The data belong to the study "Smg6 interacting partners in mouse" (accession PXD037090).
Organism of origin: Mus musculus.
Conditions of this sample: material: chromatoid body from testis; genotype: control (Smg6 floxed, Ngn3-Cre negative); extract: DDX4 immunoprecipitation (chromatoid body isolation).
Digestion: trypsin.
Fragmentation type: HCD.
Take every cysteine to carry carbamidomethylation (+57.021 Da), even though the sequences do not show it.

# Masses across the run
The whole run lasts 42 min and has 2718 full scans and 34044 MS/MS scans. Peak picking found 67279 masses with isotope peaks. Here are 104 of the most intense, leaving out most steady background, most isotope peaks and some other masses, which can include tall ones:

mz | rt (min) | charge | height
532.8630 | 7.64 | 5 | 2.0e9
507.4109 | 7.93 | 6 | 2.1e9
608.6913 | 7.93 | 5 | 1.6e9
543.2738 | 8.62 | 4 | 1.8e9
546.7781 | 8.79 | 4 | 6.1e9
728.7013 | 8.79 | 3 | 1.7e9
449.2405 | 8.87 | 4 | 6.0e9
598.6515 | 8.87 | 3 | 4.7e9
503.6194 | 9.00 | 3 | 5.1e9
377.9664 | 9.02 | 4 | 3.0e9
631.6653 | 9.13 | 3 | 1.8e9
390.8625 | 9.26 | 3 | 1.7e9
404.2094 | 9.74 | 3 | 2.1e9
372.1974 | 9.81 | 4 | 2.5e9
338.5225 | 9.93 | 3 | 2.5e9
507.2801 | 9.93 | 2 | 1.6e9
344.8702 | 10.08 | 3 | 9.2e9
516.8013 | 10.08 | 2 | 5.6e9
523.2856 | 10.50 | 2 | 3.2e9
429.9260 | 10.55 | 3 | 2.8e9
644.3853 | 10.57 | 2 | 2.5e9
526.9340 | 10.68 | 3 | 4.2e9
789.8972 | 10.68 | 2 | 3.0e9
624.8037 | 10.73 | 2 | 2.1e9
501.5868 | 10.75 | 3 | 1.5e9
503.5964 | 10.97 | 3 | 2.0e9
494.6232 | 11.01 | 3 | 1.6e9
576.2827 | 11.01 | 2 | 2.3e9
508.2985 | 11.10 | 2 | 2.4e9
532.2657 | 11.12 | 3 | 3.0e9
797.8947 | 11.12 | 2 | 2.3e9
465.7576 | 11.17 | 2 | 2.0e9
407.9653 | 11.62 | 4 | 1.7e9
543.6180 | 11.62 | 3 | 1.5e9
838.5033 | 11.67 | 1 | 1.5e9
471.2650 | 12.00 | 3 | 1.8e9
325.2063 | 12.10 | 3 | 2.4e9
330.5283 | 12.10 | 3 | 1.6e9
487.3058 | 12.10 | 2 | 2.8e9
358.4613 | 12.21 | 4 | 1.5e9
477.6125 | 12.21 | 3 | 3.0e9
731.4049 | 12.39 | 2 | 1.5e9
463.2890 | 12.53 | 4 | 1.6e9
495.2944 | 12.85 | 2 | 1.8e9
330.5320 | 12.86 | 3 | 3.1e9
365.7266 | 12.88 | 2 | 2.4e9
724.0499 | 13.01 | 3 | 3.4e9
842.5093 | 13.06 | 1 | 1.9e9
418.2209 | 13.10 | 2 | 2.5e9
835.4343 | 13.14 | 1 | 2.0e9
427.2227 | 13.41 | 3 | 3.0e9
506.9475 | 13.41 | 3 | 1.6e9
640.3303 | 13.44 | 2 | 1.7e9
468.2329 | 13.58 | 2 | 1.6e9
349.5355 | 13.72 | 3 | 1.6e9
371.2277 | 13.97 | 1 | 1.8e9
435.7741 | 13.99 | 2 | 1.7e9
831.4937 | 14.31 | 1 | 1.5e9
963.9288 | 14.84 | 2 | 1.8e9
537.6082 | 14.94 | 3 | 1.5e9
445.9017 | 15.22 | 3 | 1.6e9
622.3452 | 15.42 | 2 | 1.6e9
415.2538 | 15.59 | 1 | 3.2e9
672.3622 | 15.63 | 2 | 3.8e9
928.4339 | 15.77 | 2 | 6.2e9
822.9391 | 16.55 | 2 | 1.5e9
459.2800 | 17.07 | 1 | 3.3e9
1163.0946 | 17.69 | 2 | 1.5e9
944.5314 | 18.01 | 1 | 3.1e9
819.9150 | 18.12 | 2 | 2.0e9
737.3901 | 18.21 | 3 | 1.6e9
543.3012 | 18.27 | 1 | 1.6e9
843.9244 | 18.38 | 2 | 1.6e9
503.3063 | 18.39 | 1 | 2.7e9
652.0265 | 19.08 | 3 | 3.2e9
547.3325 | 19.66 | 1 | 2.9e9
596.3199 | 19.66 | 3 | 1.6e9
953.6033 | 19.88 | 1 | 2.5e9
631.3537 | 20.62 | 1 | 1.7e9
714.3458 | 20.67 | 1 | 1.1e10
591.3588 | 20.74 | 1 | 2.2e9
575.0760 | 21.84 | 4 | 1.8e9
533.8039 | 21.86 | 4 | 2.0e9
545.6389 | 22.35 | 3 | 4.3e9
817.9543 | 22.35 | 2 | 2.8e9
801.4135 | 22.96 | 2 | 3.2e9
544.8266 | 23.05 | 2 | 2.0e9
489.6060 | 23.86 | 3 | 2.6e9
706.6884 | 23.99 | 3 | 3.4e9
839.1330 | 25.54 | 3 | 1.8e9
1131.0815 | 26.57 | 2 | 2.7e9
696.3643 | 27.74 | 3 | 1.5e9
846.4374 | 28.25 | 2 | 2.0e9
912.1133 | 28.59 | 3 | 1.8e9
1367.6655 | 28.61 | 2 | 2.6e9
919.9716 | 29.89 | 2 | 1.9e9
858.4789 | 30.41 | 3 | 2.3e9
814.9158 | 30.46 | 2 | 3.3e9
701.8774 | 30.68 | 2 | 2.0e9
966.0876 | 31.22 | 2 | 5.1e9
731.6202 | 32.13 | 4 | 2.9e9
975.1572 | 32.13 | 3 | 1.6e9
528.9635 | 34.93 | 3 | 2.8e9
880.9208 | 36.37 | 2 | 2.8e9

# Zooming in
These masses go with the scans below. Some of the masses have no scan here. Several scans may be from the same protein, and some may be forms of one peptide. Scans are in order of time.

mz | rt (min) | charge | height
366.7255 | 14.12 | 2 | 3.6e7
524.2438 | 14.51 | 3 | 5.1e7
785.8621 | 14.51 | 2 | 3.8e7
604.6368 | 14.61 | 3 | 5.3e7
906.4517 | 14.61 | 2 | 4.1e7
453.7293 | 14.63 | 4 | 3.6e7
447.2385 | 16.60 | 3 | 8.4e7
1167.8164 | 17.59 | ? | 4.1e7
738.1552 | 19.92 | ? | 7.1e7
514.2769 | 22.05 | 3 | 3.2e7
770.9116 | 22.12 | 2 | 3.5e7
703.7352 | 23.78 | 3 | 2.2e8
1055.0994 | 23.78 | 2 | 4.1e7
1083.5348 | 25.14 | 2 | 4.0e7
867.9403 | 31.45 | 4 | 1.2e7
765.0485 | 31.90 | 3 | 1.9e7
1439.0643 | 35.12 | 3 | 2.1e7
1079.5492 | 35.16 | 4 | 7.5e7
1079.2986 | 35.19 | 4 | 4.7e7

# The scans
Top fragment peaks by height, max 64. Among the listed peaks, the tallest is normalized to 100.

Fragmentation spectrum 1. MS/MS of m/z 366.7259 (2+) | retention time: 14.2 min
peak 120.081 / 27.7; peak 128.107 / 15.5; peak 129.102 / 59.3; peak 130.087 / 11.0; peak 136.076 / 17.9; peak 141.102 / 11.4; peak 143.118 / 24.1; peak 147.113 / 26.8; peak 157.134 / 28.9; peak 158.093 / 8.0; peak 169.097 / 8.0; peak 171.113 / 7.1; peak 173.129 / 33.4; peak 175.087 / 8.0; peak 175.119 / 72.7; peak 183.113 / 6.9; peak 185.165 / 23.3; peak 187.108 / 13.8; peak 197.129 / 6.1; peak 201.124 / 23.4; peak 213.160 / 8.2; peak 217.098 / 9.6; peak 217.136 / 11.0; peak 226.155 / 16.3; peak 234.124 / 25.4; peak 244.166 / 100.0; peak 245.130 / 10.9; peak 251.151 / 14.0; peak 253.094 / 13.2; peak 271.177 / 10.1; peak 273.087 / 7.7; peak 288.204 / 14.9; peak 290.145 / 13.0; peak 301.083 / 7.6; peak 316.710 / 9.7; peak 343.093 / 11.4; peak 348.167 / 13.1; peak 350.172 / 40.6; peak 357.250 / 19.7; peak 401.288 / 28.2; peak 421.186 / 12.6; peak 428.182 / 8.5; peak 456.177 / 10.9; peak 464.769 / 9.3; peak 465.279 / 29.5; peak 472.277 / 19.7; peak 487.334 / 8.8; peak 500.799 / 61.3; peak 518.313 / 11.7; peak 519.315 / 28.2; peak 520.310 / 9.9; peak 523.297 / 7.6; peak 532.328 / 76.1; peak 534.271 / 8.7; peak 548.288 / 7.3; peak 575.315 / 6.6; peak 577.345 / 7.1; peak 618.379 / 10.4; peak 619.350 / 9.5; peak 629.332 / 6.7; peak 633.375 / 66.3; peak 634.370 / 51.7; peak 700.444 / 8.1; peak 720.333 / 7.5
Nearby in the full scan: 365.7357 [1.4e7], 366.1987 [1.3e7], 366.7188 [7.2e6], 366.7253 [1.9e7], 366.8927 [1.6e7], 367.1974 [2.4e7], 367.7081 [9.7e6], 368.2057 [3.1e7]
Top candidate: unassigned

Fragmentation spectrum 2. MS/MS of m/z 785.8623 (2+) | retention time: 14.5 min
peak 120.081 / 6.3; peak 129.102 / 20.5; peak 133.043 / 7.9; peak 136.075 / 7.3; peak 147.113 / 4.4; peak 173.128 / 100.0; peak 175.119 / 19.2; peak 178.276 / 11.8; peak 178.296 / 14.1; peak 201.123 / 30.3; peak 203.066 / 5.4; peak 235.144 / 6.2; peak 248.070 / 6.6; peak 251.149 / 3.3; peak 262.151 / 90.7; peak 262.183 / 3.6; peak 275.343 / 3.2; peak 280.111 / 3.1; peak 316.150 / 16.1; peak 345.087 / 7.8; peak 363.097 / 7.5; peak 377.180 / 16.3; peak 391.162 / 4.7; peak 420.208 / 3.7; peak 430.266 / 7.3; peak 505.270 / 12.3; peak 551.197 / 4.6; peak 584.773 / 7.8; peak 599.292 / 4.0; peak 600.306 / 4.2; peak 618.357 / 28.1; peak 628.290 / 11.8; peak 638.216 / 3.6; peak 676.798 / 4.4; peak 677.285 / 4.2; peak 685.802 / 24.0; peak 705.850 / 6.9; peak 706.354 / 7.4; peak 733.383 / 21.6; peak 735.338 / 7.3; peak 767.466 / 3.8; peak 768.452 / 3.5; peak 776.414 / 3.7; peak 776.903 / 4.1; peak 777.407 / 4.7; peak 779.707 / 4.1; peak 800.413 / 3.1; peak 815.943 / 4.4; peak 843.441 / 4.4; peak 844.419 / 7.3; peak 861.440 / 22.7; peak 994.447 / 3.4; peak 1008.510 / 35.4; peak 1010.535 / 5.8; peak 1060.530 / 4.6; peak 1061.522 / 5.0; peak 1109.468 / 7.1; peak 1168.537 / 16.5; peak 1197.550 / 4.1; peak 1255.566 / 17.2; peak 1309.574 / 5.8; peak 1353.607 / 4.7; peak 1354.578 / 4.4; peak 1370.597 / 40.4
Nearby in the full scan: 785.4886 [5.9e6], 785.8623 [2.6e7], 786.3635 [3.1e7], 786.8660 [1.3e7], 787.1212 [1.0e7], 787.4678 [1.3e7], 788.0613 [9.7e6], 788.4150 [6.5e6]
Top candidate: TVDSCFQDLKDSR
Estimated probability: 99%
Protein: Leucine zipper transcription factor-like protein 1 (Lztfl1, Q9JHQ5)
Assignments:
a2: 173.128
y2: 262.151
y11: 1370.597
y8: 1008.510
b2: 201.123
y5: 618.357
y11²⁺: 685.802
y7: 861.440
y6: 733.383
y1: 175.119
y10: 1255.566
y9: 1168.537
y3: 377.180
b3: 316.150
y4: 505.270
y10²⁺: 628.290
imm. C(cam): 133.043
int(DSC-H2O): 345.087
y9²⁺: 584.773
int(DSC): 363.097
y7-NH3: 844.419
y12²⁺: 735.338
int(SC): 248.070
imm. F: 120.081
b11: 1309.574
int(DS): 203.066
int(FQD): 391.162
y11-H2O²⁺: 676.798
y11-NH3²⁺: 677.285

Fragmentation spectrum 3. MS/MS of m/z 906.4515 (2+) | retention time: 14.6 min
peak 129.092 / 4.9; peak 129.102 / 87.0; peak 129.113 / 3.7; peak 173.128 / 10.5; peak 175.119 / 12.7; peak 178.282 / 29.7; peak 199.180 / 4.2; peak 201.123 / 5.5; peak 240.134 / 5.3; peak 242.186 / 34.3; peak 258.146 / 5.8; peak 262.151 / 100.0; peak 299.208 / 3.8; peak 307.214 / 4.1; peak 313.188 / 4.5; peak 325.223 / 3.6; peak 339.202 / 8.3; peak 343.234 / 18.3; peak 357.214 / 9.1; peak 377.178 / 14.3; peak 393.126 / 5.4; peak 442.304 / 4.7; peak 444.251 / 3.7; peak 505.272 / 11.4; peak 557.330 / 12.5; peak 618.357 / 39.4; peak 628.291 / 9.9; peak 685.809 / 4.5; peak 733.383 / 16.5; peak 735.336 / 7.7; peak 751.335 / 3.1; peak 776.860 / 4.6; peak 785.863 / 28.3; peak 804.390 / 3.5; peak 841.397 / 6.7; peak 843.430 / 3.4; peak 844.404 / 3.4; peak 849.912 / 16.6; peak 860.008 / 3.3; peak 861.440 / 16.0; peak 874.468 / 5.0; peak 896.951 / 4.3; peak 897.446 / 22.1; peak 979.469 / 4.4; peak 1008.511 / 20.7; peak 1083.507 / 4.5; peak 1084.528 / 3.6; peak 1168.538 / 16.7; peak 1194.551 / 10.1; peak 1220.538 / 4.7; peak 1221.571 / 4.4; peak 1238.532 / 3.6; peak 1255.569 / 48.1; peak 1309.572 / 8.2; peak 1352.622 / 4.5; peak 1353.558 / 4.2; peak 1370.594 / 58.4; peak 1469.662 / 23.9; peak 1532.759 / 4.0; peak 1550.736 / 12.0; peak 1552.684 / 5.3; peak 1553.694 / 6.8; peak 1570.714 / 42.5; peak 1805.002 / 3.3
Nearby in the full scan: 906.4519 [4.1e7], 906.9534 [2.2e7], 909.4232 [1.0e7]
Against scan 2, the neutral mass is about 241.18 Da heavier. Shared peaks include that scan's y7, y8, y9, y10, y10²⁺, y11, y11²⁺ and y12²⁺. Moved by the same mass: that scan's b2 to 442.304 (b4 here), b3 to 557.330 (b5 here), b11 to 1550.736 (b13 here).
Top candidate: LKTVDSCFQDLKDSR
Estimated probability: 99%
Protein: Leucine zipper transcription factor-like protein 1 (Lztfl1, Q9JHQ5)
Assignments:
y2: 262.151
y11: 1370.594
y10: 1255.569
y13: 1570.714
y5: 618.357
b2: 242.186
y13²⁺: 785.863
y12: 1469.662
prec-H2O²⁺: 897.446
y8: 1008.511
b3: 343.234
y9: 1168.538
y14²⁺: 849.912
y6: 733.383
y7: 861.440
y3: 377.178
y1: 175.119
b5: 557.330
b13: 1550.736
y4: 505.272
int(TV-CO): 173.128
b10: 1194.551
y10²⁺: 628.291
int(DLK): 357.214
y12²⁺: 735.336
y13-NH3: 1553.694
y14-NH3²⁺: 841.397
int(TV): 201.123
b4: 442.304
y13-H2O²⁺: 776.860
y11²⁺: 685.809
y11-NH3: 1353.558
b13-H2O: 1532.759
imm. R: 129.113
y10-NH3: 1238.532
b3-H2O: 325.223
b7: 804.390
y7-NH3: 844.404
y7-H2O: 843.430

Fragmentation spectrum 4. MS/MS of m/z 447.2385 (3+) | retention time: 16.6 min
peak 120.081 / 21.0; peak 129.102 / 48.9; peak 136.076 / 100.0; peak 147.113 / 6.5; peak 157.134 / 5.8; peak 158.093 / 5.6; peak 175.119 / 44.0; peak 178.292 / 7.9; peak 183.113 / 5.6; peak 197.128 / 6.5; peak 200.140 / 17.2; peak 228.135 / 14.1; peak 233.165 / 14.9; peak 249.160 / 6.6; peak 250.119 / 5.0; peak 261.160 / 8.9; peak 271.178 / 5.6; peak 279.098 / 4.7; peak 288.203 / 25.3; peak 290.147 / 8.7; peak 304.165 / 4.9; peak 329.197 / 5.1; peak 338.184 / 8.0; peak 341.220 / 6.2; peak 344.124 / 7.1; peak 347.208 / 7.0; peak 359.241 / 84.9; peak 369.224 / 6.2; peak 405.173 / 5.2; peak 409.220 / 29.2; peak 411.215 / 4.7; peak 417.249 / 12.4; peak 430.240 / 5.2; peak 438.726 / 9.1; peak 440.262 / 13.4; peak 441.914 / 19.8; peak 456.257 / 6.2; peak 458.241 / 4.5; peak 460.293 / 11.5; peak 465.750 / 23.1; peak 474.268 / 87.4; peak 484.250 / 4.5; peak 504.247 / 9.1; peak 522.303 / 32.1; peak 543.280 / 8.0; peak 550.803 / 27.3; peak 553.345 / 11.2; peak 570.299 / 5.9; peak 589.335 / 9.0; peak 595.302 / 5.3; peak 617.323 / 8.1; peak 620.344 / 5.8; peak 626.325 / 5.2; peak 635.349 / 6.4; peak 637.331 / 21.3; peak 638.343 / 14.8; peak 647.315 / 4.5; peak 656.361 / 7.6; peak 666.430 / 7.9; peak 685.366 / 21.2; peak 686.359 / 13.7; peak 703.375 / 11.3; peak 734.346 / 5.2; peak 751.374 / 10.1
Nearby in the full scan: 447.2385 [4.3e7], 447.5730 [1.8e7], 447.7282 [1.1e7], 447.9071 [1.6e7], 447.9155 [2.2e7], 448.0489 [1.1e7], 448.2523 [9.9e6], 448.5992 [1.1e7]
Top candidate: AKFLENYDAIR
Estimated probability: 98%
Protein: Ubiquitin carboxyl-terminal hydrolase isozyme L3 (Uchl3, Q9JKB1)
Assignments:
imm. Y: 136.076
y4: 474.268
y3: 359.241
y1: 175.119
y2: 288.203
y5: 637.331
b6-H2O: 685.366
imm. F: 120.081
b2: 200.140
int(FL-CO): 233.165
b4: 460.293
b6: 703.375
y6: 751.374
int(FLEN): 504.247
b5: 589.335
int(FL): 261.160
b3: 347.208
y4-H2O: 456.257
y2-NH3: 271.178
b2-NH3: 183.113
y1-NH3: 158.093
y10-NH3²⁺: 626.325
y6-NH3: 734.346
b3-H2O: 329.197
int(YD): 279.098
Apparently also in the isolation window: SKTPEIYLAYR (3+, m/z 447.58): y2 338.184, y3 409.220, y4 522.303, b5 543.280, b6 656.361

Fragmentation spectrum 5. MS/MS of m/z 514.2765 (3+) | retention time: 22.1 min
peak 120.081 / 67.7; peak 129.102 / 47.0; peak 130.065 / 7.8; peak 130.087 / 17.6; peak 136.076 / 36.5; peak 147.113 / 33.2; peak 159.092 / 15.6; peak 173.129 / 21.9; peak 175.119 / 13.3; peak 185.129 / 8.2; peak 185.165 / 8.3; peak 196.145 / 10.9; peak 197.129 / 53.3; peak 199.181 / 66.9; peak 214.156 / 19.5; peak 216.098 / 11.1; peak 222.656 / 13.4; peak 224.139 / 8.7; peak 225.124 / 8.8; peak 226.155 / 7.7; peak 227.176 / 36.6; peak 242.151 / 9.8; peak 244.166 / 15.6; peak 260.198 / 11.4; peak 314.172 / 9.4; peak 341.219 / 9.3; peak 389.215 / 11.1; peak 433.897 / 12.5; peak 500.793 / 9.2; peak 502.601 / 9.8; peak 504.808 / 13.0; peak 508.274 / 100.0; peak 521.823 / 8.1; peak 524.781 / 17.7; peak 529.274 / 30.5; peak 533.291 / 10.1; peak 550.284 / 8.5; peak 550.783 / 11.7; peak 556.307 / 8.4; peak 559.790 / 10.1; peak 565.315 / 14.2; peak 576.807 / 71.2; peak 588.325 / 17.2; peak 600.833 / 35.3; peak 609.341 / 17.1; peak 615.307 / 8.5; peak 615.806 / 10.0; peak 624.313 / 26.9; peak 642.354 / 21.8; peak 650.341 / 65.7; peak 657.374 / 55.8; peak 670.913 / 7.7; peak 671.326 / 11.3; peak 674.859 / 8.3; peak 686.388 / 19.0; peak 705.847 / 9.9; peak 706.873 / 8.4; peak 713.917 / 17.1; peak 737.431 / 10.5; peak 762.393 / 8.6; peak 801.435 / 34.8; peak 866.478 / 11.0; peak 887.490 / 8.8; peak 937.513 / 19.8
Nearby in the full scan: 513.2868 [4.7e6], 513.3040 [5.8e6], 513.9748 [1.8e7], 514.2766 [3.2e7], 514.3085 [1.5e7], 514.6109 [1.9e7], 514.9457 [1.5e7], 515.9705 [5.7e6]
Top candidate: QLFSQAEKWYLK
Estimated probability: 99%
Protein: Leucine zipper transcription factor-like protein 1 (Lztfl1, Q9JHQ5)
Assignments:
prec-H2O³⁺: 508.274
y9²⁺: 576.807
imm. F: 120.081
y10²⁺: 650.341
y1-H2O: 129.102
imm. Y: 136.076
y1: 147.113
y7: 937.513
a2: 214.156
y8-NH3²⁺: 524.781
y1-NH3: 130.087
y4: 609.341
imm. W: 159.092
y10³⁺: 433.897
b9-H2O²⁺: 550.783
y2: 260.198
int(SQ): 216.098
b3: 389.215
y6: 866.478
y5: 737.431
b9²⁺: 559.790
y8²⁺: 533.291
b2: 242.151
b2-NH3: 225.124
b2-H2O: 224.139

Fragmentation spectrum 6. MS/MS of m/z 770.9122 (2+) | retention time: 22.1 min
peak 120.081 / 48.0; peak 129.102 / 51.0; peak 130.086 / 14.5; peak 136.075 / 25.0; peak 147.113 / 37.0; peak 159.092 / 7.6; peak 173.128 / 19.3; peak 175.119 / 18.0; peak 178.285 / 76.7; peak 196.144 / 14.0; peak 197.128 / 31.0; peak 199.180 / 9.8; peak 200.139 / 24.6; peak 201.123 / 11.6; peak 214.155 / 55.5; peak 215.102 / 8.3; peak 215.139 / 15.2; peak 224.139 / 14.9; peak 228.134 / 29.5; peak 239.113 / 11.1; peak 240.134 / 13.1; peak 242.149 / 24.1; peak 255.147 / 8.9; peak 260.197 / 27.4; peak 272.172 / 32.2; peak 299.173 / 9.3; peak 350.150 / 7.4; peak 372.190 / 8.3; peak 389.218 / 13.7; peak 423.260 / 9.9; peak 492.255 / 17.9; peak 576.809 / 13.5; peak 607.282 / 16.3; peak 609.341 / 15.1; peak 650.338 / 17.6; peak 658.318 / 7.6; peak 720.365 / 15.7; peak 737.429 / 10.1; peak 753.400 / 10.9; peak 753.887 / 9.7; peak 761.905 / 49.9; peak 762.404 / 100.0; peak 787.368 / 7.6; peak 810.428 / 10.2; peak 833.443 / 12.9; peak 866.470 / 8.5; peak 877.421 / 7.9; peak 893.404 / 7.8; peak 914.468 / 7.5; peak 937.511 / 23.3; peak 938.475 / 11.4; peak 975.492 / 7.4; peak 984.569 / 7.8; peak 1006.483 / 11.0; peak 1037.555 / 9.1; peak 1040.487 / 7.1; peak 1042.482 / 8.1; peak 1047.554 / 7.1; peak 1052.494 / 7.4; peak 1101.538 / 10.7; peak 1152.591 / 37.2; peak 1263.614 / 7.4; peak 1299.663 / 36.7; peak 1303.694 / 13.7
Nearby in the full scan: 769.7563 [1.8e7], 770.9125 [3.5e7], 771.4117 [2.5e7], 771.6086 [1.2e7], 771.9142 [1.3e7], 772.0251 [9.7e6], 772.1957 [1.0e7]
The same neutral mass as scan 5, in a different charge state and at about the same time. Recurring here: scan 5's y1, y2, y4, y5, y6, y7, y9²⁺ and y10²⁺.
Top candidate: QLFSQAEKWYLK
Estimated probability: 99%
Protein: Leucine zipper transcription factor-like protein 1 (Lztfl1, Q9JHQ5)
Assignments:
prec-NH3²⁺: 762.404
a2: 214.155
y1-H2O: 129.102
prec-H2O²⁺: 761.905
imm. F: 120.081
y9: 1152.591
y1: 147.113
y10: 1299.663
y2: 260.197
imm. Y: 136.075
b2: 242.149
y7: 937.511
y10²⁺: 650.338
int(EKWY): 607.282
y4: 609.341
b2-H2O: 224.139
y1-NH3: 130.086
b3: 389.218
y9²⁺: 576.809
b9-NH3: 1101.538
y5: 737.429
y3: 423.260
y6: 866.470
b3-NH3: 372.190
b7-NH3: 787.368
b6-NH3: 658.318
imm. W: 159.092
b8-H2O: 914.468
int(WY): 350.150
b10-H2O: 1263.614
y8-H2O: 1047.554

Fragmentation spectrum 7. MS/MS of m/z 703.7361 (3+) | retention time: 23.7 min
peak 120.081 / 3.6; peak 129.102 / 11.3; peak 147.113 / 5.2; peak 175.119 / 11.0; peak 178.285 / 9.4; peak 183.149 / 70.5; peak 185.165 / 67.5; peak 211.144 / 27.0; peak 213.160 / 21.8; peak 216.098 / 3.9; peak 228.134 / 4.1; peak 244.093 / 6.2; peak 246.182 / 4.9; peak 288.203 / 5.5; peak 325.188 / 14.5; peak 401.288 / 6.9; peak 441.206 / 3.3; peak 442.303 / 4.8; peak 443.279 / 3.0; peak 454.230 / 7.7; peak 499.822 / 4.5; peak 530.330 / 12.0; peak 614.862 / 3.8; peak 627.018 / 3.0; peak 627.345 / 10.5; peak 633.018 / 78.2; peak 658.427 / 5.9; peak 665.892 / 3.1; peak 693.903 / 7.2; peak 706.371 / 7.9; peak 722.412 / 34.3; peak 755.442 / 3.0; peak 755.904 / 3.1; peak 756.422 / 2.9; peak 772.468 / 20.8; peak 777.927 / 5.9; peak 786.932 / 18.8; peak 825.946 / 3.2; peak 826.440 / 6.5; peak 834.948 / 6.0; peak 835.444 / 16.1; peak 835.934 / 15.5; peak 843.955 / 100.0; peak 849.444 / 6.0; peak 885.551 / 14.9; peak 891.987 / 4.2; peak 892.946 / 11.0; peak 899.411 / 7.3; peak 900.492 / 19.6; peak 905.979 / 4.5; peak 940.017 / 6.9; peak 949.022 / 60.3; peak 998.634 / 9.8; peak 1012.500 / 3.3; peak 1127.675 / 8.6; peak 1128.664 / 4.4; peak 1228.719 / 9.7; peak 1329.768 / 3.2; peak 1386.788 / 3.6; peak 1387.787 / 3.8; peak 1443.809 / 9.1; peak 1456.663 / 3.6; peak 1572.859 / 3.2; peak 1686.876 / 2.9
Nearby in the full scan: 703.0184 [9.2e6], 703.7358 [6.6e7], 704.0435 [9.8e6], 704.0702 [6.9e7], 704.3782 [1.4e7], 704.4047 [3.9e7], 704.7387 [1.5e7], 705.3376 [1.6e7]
Top candidate: LVPINEGGTTELLNKEILR
Estimated probability: 99%
Protein: Leucine zipper transcription factor-like protein 1 (Lztfl1, Q9JHQ5)
Assignments:
y15²⁺: 843.955
y17³⁺: 633.018
int(PI-CO): 183.149
a2: 185.165
y17²⁺: 949.022
y13²⁺: 722.412
int(PI): 211.144
b2: 213.160
y6: 772.468
y16²⁺: 900.492
y14²⁺: 786.932
y15-NH3²⁺: 835.444
y7: 885.551
int(PIN): 325.188
y4: 530.330
y1: 175.119
y8: 998.634
y10: 1228.719
y13: 1443.809
y9: 1127.675
b7-NH3: 706.371
int(PINE): 454.230
y12²⁺: 693.903
y17-H2O²⁺: 940.017
y3: 401.288
int(NE): 244.093
y15-H2O²⁺: 834.948
y14-H2O²⁺: 777.927
y5: 658.427
y2: 288.203
y8²⁺: 499.822
y16-NH3²⁺: 891.987
int(IN): 228.134
int(GGT): 216.098
y10²⁺: 614.862
y12 13C: 1387.787
y12: 1386.788
y11: 1329.768
y14: 1572.859
y6-NH3: 755.442
y7²⁺: 443.279

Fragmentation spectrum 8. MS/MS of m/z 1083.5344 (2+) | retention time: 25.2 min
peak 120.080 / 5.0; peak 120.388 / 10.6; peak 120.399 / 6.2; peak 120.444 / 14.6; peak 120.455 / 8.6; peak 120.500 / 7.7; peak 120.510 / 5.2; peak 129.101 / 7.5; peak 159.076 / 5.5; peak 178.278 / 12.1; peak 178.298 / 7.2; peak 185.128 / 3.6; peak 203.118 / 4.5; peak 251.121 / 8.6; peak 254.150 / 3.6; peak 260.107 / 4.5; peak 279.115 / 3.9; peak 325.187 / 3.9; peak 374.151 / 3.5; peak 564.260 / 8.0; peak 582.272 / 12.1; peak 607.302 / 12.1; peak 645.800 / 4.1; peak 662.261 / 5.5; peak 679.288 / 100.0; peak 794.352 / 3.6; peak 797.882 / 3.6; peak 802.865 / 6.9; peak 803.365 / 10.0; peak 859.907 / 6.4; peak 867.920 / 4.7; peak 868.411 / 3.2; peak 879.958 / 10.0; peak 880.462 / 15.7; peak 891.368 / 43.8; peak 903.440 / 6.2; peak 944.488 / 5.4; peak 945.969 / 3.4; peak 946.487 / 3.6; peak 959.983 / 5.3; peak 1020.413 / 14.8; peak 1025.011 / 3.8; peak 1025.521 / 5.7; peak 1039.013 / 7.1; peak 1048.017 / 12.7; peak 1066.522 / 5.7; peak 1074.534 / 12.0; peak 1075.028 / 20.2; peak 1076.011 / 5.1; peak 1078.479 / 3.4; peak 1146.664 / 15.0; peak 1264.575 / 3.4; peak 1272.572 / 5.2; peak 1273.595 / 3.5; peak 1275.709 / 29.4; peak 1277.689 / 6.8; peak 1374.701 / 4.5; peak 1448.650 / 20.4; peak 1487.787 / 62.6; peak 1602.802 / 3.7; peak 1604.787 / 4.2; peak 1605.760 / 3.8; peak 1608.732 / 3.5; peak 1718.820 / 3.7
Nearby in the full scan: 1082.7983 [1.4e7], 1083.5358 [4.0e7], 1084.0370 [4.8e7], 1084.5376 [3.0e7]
Top candidate: FMERDPDELRFNAIALSAA
Estimated probability: 99%
Protein: Ubiquitin carboxyl-terminal hydrolase isozyme L3 (Uchl3, Q9JKB1) (or a close relative)
Assignments:
b5: 679.288
y14: 1487.787
b7: 891.368
y12: 1275.709
prec-NH3²⁺: 1075.028
y16²⁺ 13C: 880.462
y11: 1146.664
b8: 1020.413
prec-H2O²⁺: 1074.534
y16²⁺: 879.958
b13-NH3²⁺ 13C: 803.365
a2: 251.121
b4: 564.260
b18²⁺: 1039.013
b13-NH3²⁺: 802.865
b15²⁺: 903.440
int(SA): 159.076
b5-NH3: 662.261
y17²⁺: 944.488
b16²⁺: 959.983
b10-NH3: 1272.572
imm. F: 120.080
b14²⁺: 867.920
b2: 279.115
y15: 1602.802
int(AI): 185.128

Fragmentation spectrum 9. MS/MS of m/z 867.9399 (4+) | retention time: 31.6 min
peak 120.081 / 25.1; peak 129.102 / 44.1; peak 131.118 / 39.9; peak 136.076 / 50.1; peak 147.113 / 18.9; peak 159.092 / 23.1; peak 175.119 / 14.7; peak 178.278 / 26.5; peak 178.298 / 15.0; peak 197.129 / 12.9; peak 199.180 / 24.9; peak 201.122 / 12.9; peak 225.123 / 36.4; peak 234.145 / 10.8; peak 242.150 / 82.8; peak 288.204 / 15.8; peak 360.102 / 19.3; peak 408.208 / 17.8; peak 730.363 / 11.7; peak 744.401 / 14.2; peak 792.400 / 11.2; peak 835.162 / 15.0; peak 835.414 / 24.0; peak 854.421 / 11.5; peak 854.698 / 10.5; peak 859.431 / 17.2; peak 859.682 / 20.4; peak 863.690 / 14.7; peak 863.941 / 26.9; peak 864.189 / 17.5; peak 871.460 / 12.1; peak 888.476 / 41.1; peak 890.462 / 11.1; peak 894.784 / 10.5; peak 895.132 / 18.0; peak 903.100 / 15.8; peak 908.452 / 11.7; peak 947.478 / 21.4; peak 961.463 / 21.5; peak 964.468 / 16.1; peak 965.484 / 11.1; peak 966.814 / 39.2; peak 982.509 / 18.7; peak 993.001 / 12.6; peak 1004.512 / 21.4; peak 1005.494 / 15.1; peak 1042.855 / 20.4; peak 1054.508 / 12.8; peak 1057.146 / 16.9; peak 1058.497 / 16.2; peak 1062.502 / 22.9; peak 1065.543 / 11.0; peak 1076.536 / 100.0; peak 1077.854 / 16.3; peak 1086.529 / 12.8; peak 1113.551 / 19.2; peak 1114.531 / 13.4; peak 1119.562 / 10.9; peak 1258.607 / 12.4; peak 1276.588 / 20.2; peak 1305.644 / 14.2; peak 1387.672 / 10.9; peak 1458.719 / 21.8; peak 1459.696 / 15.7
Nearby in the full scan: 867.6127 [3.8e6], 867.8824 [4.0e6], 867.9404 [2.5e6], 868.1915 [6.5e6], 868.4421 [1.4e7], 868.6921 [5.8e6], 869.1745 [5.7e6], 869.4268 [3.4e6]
Top candidate: LQTDISELENRELLEQVAEFEKAEFVSSSK
Estimated probability: 90%
Protein: Leucine zipper transcription factor-like protein 1 (Lztfl1, Q9JHQ5)
Assignments:
y28³⁺: 1076.536
b2: 242.150
y1-H2O: 129.102
y25³⁺: 966.814
b2-NH3: 225.123
prec-NH3⁴⁺ 13C: 863.941
imm. F: 120.081
y13: 1458.719
y26³⁺: 1004.512
b16-H2O²⁺: 947.478
y27³⁺: 1042.855
y1: 147.113
y9: 982.509
y4: 408.208
prec-NH3⁴⁺ 13C2: 864.189
prec-NH3⁴⁺: 863.690
y8: 854.421
y9-NH3: 965.484
y12: 1387.672
y2: 234.145
y23³⁺: 894.784

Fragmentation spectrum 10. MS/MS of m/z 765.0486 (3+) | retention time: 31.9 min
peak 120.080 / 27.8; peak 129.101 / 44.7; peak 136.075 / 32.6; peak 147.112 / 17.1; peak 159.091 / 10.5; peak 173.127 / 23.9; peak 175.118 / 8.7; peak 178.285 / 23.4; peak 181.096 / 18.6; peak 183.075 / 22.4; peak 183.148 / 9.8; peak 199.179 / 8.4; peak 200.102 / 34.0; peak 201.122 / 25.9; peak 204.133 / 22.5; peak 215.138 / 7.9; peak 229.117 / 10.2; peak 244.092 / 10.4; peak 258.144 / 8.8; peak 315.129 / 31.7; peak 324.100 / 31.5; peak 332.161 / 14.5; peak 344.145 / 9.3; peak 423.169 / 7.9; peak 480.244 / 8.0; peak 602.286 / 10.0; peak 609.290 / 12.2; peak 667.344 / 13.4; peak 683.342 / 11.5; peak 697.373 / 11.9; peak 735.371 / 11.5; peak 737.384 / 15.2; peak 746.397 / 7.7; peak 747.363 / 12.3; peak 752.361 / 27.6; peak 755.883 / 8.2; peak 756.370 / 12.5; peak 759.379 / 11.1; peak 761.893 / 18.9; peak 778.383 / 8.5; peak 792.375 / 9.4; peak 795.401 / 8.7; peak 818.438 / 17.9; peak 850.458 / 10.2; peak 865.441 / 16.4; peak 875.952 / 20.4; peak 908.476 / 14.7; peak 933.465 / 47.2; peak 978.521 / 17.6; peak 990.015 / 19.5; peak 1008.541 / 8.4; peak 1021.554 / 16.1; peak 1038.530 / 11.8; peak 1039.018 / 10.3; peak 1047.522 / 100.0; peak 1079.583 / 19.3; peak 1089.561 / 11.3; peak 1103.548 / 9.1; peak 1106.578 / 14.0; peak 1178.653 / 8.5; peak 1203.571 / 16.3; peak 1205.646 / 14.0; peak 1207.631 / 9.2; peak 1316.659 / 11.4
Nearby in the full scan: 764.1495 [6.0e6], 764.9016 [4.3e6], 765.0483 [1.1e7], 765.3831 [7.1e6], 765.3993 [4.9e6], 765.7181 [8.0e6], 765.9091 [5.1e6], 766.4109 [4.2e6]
Top candidate: AQDLDDLENTVATLRSEFQK
Estimated probability: 99%
Protein: Leucine zipper transcription factor-like protein 1 (Lztfl1, Q9JHQ5)
Assignments:
y18²⁺: 1047.522
y16²⁺: 933.465
y1-H2O: 129.101
b2: 200.102
b3: 315.129
imm. F: 120.080
int(TV): 201.122
int(TV-CO): 173.127
b2-NH3: 183.075
y15²⁺: 875.952
y17²⁺: 990.015
y9: 1079.583
y13²⁺: 761.893
y14²⁺: 818.438
y1: 147.112
y12²⁺: 697.373
y18-H2O²⁺: 1038.530
prec-NH3³⁺: 759.379
int(QD): 244.092
y18-NH3²⁺: 1039.018
int(DL): 229.117
int(DLD): 344.145
y2-NH3: 258.144
y10: 1178.653
y8: 1008.541
int(TL): 215.138

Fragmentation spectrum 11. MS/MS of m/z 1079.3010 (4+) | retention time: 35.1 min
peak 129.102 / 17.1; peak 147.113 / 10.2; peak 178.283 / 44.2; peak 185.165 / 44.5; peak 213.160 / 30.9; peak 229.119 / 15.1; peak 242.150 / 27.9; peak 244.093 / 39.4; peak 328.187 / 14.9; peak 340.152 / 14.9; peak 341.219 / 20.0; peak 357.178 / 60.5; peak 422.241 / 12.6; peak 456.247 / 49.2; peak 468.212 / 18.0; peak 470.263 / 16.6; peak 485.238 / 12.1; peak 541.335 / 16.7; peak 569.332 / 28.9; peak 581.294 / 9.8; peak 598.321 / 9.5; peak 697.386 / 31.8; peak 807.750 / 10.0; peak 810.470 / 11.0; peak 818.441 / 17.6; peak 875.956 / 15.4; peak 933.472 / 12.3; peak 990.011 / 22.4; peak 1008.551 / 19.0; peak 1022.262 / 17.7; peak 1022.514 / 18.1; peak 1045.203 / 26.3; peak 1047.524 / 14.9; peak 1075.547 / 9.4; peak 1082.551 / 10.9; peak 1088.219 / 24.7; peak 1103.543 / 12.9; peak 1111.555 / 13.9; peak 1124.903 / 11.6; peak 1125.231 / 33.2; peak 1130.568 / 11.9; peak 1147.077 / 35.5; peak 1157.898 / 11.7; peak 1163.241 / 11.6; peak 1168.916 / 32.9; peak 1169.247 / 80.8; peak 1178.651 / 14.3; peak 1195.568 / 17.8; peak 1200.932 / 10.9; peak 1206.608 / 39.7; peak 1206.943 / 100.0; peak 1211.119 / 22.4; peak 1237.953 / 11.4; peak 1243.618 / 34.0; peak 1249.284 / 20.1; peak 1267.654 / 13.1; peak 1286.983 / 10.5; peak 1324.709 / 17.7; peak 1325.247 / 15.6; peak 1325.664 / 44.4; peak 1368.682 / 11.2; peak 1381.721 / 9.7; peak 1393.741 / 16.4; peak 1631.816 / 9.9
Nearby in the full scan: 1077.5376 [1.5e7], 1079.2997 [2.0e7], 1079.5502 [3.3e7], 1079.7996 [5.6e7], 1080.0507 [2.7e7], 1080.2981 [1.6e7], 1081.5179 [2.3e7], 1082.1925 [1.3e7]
Compared with scan 10, the neutral mass is about 2021.05 Da heavier. The peaks in common include scan 10's y1, y8, y10, y14²⁺, y15²⁺, y16²⁺, y17²⁺ and y18²⁺.
Top candidate: VLQDLQLDQENQQDLLKAQDLDDLENTVATLRSEFQK
Estimated probability: 99%
Protein: Leucine zipper transcription factor-like protein 1 (Lztfl1, Q9JHQ5)
Assignments:
y31³⁺ 13C: 1206.943
y30³⁺ 13C: 1169.247
int(LQD): 357.178
b4: 456.247
a2: 185.165
y31³⁺: 1206.608
int(QD): 244.093
y20²⁺: 1147.077
y30³⁺: 1168.916
b6: 697.386
b2: 213.160
b5: 569.332
int(LQ): 242.150
y17²⁺: 990.011
y21²⁺: 1211.119
y32³⁺: 1249.284
b3: 341.219
y8: 1008.551
y14²⁺: 818.441
y1-H2O: 129.102
a5: 541.335
int(LQDL): 470.263
y12: 1393.741
y15²⁺: 875.956
int(DL): 229.119
y18²⁺: 1047.524
y10: 1178.651
y19²⁺: 1111.555
y22²⁺: 1267.654
y3: 422.241
y16²⁺: 933.472
int(QDLQ): 485.238
y29³⁺: 1130.568
b7: 810.470
y33³⁺: 1286.983
y1: 147.113
y21³⁺: 807.750
y24²⁺: 1381.721

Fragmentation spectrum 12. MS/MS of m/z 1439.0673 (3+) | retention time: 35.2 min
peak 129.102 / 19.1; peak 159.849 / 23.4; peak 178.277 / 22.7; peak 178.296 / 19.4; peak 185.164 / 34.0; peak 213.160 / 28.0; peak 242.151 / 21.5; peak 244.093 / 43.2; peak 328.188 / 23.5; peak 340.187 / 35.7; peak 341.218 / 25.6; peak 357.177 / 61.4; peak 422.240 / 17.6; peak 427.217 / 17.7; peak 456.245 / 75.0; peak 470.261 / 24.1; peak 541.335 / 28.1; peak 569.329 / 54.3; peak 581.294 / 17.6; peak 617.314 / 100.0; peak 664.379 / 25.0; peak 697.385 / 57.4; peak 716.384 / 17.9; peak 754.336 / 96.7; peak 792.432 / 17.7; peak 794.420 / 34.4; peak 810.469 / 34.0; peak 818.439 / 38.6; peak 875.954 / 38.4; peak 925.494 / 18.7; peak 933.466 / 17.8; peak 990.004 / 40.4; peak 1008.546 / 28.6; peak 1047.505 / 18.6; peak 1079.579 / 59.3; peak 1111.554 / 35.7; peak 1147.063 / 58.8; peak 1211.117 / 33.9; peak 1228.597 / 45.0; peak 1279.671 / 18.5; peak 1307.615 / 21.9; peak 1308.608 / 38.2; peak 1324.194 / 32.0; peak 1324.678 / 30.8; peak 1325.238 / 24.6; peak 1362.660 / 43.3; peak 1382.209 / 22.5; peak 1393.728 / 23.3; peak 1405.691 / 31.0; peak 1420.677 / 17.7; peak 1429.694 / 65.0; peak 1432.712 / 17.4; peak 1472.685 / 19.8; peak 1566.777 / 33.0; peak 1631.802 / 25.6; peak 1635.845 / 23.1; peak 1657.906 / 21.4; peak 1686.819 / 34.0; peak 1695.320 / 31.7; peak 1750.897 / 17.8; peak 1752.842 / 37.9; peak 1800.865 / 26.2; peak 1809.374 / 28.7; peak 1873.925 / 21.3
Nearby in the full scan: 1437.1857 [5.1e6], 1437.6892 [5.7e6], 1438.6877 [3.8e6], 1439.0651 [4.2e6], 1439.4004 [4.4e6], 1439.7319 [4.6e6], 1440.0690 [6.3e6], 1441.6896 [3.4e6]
Top candidate: VLQDLQLDQENQQDLLKAQDLDDLENTVATLRSEFQK selected as M+1
Estimated probability: 99%
Protein: Leucine zipper transcription factor-like protein 1 (Lztfl1, Q9JHQ5)
Assignments:
b4: 456.245
int(LQD): 357.177
y9: 1079.579
y20²⁺: 1147.063
b6: 697.385
b5: 569.329
int(QD): 244.093
y17²⁺: 990.004
y14²⁺: 818.439
y15²⁺: 875.954
y30²⁺: 1752.842
y19²⁺: 1111.554
y6: 794.420
a2: 185.164
b7: 810.469
y29-NH3²⁺: 1686.819
y21²⁺: 1211.117
y27²⁺: 1566.777
y23²⁺: 1324.194
y29²⁺: 1695.320
y31²⁺: 1809.374
y8: 1008.546
a5: 541.335
b2: 213.160
y31-NH3²⁺: 1800.865
b3: 341.218
int(LQDL): 470.261
y12: 1393.728
y14: 1635.845
int(LQ): 242.151
b33-NH3²⁺: 1873.925
y1-H2O: 129.102
b8: 925.494
y18²⁺: 1047.505
y16²⁺: 933.466
y15: 1750.897
y3: 422.240
prec-H2O³⁺: 1432.712

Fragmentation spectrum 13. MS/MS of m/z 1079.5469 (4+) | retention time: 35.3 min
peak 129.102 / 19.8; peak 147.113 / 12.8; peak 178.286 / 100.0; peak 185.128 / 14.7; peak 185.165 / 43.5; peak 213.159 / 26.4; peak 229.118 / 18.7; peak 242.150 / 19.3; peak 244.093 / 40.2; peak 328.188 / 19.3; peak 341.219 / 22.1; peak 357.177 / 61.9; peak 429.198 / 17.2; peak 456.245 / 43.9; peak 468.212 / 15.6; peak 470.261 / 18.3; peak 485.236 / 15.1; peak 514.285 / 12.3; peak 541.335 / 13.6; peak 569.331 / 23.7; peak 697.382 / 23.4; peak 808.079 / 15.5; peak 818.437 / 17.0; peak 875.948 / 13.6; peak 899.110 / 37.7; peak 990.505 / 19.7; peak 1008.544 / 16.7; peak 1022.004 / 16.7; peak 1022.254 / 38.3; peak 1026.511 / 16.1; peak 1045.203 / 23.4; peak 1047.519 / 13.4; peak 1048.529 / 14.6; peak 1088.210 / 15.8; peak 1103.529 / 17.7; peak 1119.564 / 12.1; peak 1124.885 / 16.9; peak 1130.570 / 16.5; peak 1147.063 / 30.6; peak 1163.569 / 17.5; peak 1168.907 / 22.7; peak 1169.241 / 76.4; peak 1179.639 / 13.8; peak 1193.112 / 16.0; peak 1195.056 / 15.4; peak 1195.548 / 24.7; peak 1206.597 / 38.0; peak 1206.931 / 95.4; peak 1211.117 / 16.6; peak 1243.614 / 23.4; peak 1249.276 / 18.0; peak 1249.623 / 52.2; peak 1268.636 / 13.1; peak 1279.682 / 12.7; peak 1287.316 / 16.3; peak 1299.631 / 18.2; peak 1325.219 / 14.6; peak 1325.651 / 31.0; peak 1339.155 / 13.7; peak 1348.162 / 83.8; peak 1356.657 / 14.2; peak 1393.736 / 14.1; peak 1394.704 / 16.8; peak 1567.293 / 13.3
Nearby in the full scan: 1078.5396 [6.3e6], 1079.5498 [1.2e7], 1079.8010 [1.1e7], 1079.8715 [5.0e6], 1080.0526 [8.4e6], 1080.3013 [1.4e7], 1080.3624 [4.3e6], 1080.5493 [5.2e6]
Top candidate: VLQDLQLDQEN(deam)QQDLLKAQDLDDLENTVATLRSEFQK
Estimated probability: 30%
Other possibilities: VLQDLQLDQENQ(deam)QDLLKAQDLDDLENTVATLRSEFQK (prob. 15%); VLQDLQLDQENQQ(deam)DLLKAQDLDDLENTVATLRSEFQK (prob. 15%); VLQDLQLDQENQQDLLKAQDLDDLENTVATLRSEFQK selected as M+1 (prob. 10%); something unlisted (prob. 30%)
Protein: Leucine zipper transcription factor-like protein 1 (Lztfl1, Q9JHQ5), if the peptide is right
Assignments for the leading candidate:
y31³⁺: 1206.931
y30³⁺: 1169.241
int(LQD): 357.177
y32³⁺: 1249.623
b4: 456.245
a2: 185.165
int(QD): 244.093
y34³⁺: 1325.651
y20²⁺: 1147.063
b2: 213.159
b5: 569.331
b6: 697.382
y27³⁺: 1045.203
b3: 341.219
y1-H2O: 129.102
int(LQ): 242.150
int(DL): 229.118
int(LQDL): 470.261
y14²⁺: 818.437
y8: 1008.544
y21²⁺: 1211.117
y33³⁺: 1287.316
y35⁴⁺: 1026.511
y28³⁺: 1088.210
int(QDLQ): 485.236
y12: 1393.736
a5: 541.335
y15²⁺: 875.948
b18²⁺: 1047.519
y27²⁺: 1567.293
y1: 147.113
y11: 1279.682

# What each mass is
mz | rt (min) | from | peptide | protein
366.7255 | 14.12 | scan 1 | unlabelled | -
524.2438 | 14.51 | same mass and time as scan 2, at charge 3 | TVDSCFQDLKDSR | Lztfl1
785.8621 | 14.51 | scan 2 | TVDSCFQDLKDSR | Lztfl1
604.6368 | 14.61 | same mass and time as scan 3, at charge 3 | LKTVDSCFQDLKDSR | Lztfl1
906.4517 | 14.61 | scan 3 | LKTVDSCFQDLKDSR | Lztfl1
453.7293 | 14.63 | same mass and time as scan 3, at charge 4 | LKTVDSCFQDLKDSR | Lztfl1
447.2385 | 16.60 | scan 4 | AKFLENYDAIR | Uchl3
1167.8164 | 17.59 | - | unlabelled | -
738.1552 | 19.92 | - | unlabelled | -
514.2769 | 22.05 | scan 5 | QLFSQAEKWYLK | Lztfl1
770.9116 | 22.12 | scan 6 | QLFSQAEKWYLK | Lztfl1
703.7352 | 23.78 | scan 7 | LVPINEGGTTELLNKEILR | Lztfl1
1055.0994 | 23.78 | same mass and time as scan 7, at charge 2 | LVPINEGGTTELLNKEILR | Lztfl1
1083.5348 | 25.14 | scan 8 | FMERDPDELRFNAIALSAA | Uchl3 (or a close relative)
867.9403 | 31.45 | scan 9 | LQTDISELENRELLEQVAEFEKAEFVSSSK | Lztfl1
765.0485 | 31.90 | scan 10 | AQDLDDLENTVATLRSEFQK | Lztfl1
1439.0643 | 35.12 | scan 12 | VLQDLQLDQENQQDLLKAQDLDDLENTVATLRSEFQK selected as M+1 | Lztfl1
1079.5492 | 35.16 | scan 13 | VLQDLQLDQEN(deam)QQDLLKAQDLDDLENTVATLRSEFQK (only a guess) | Lztfl1, if the peptide is right
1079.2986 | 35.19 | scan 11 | VLQDLQLDQENQQDLLKAQDLDDLENTVATLRSEFQK | Lztfl1

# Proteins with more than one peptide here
- Scans 2, 3, 5, 6, 7, 9, 10, 11 and 12: 7 peptides of Leucine zipper transcription factor-like protein 1 (Lztfl1, Q9JHQ5). These scans cover residues 29-43, 86-127, 138-156 and 188-224 of its 299 residues. Scan 13 may belong here too.
- Scans 4 and 8: 2 peptides of Ubiquitin carboxyl-terminal hydrolase isozyme L3 (Uchl3, Q9JKB1). These scans cover residues 135-145 and 212-230 of its 230 residues. 1 of the peptides could also come from a close relative.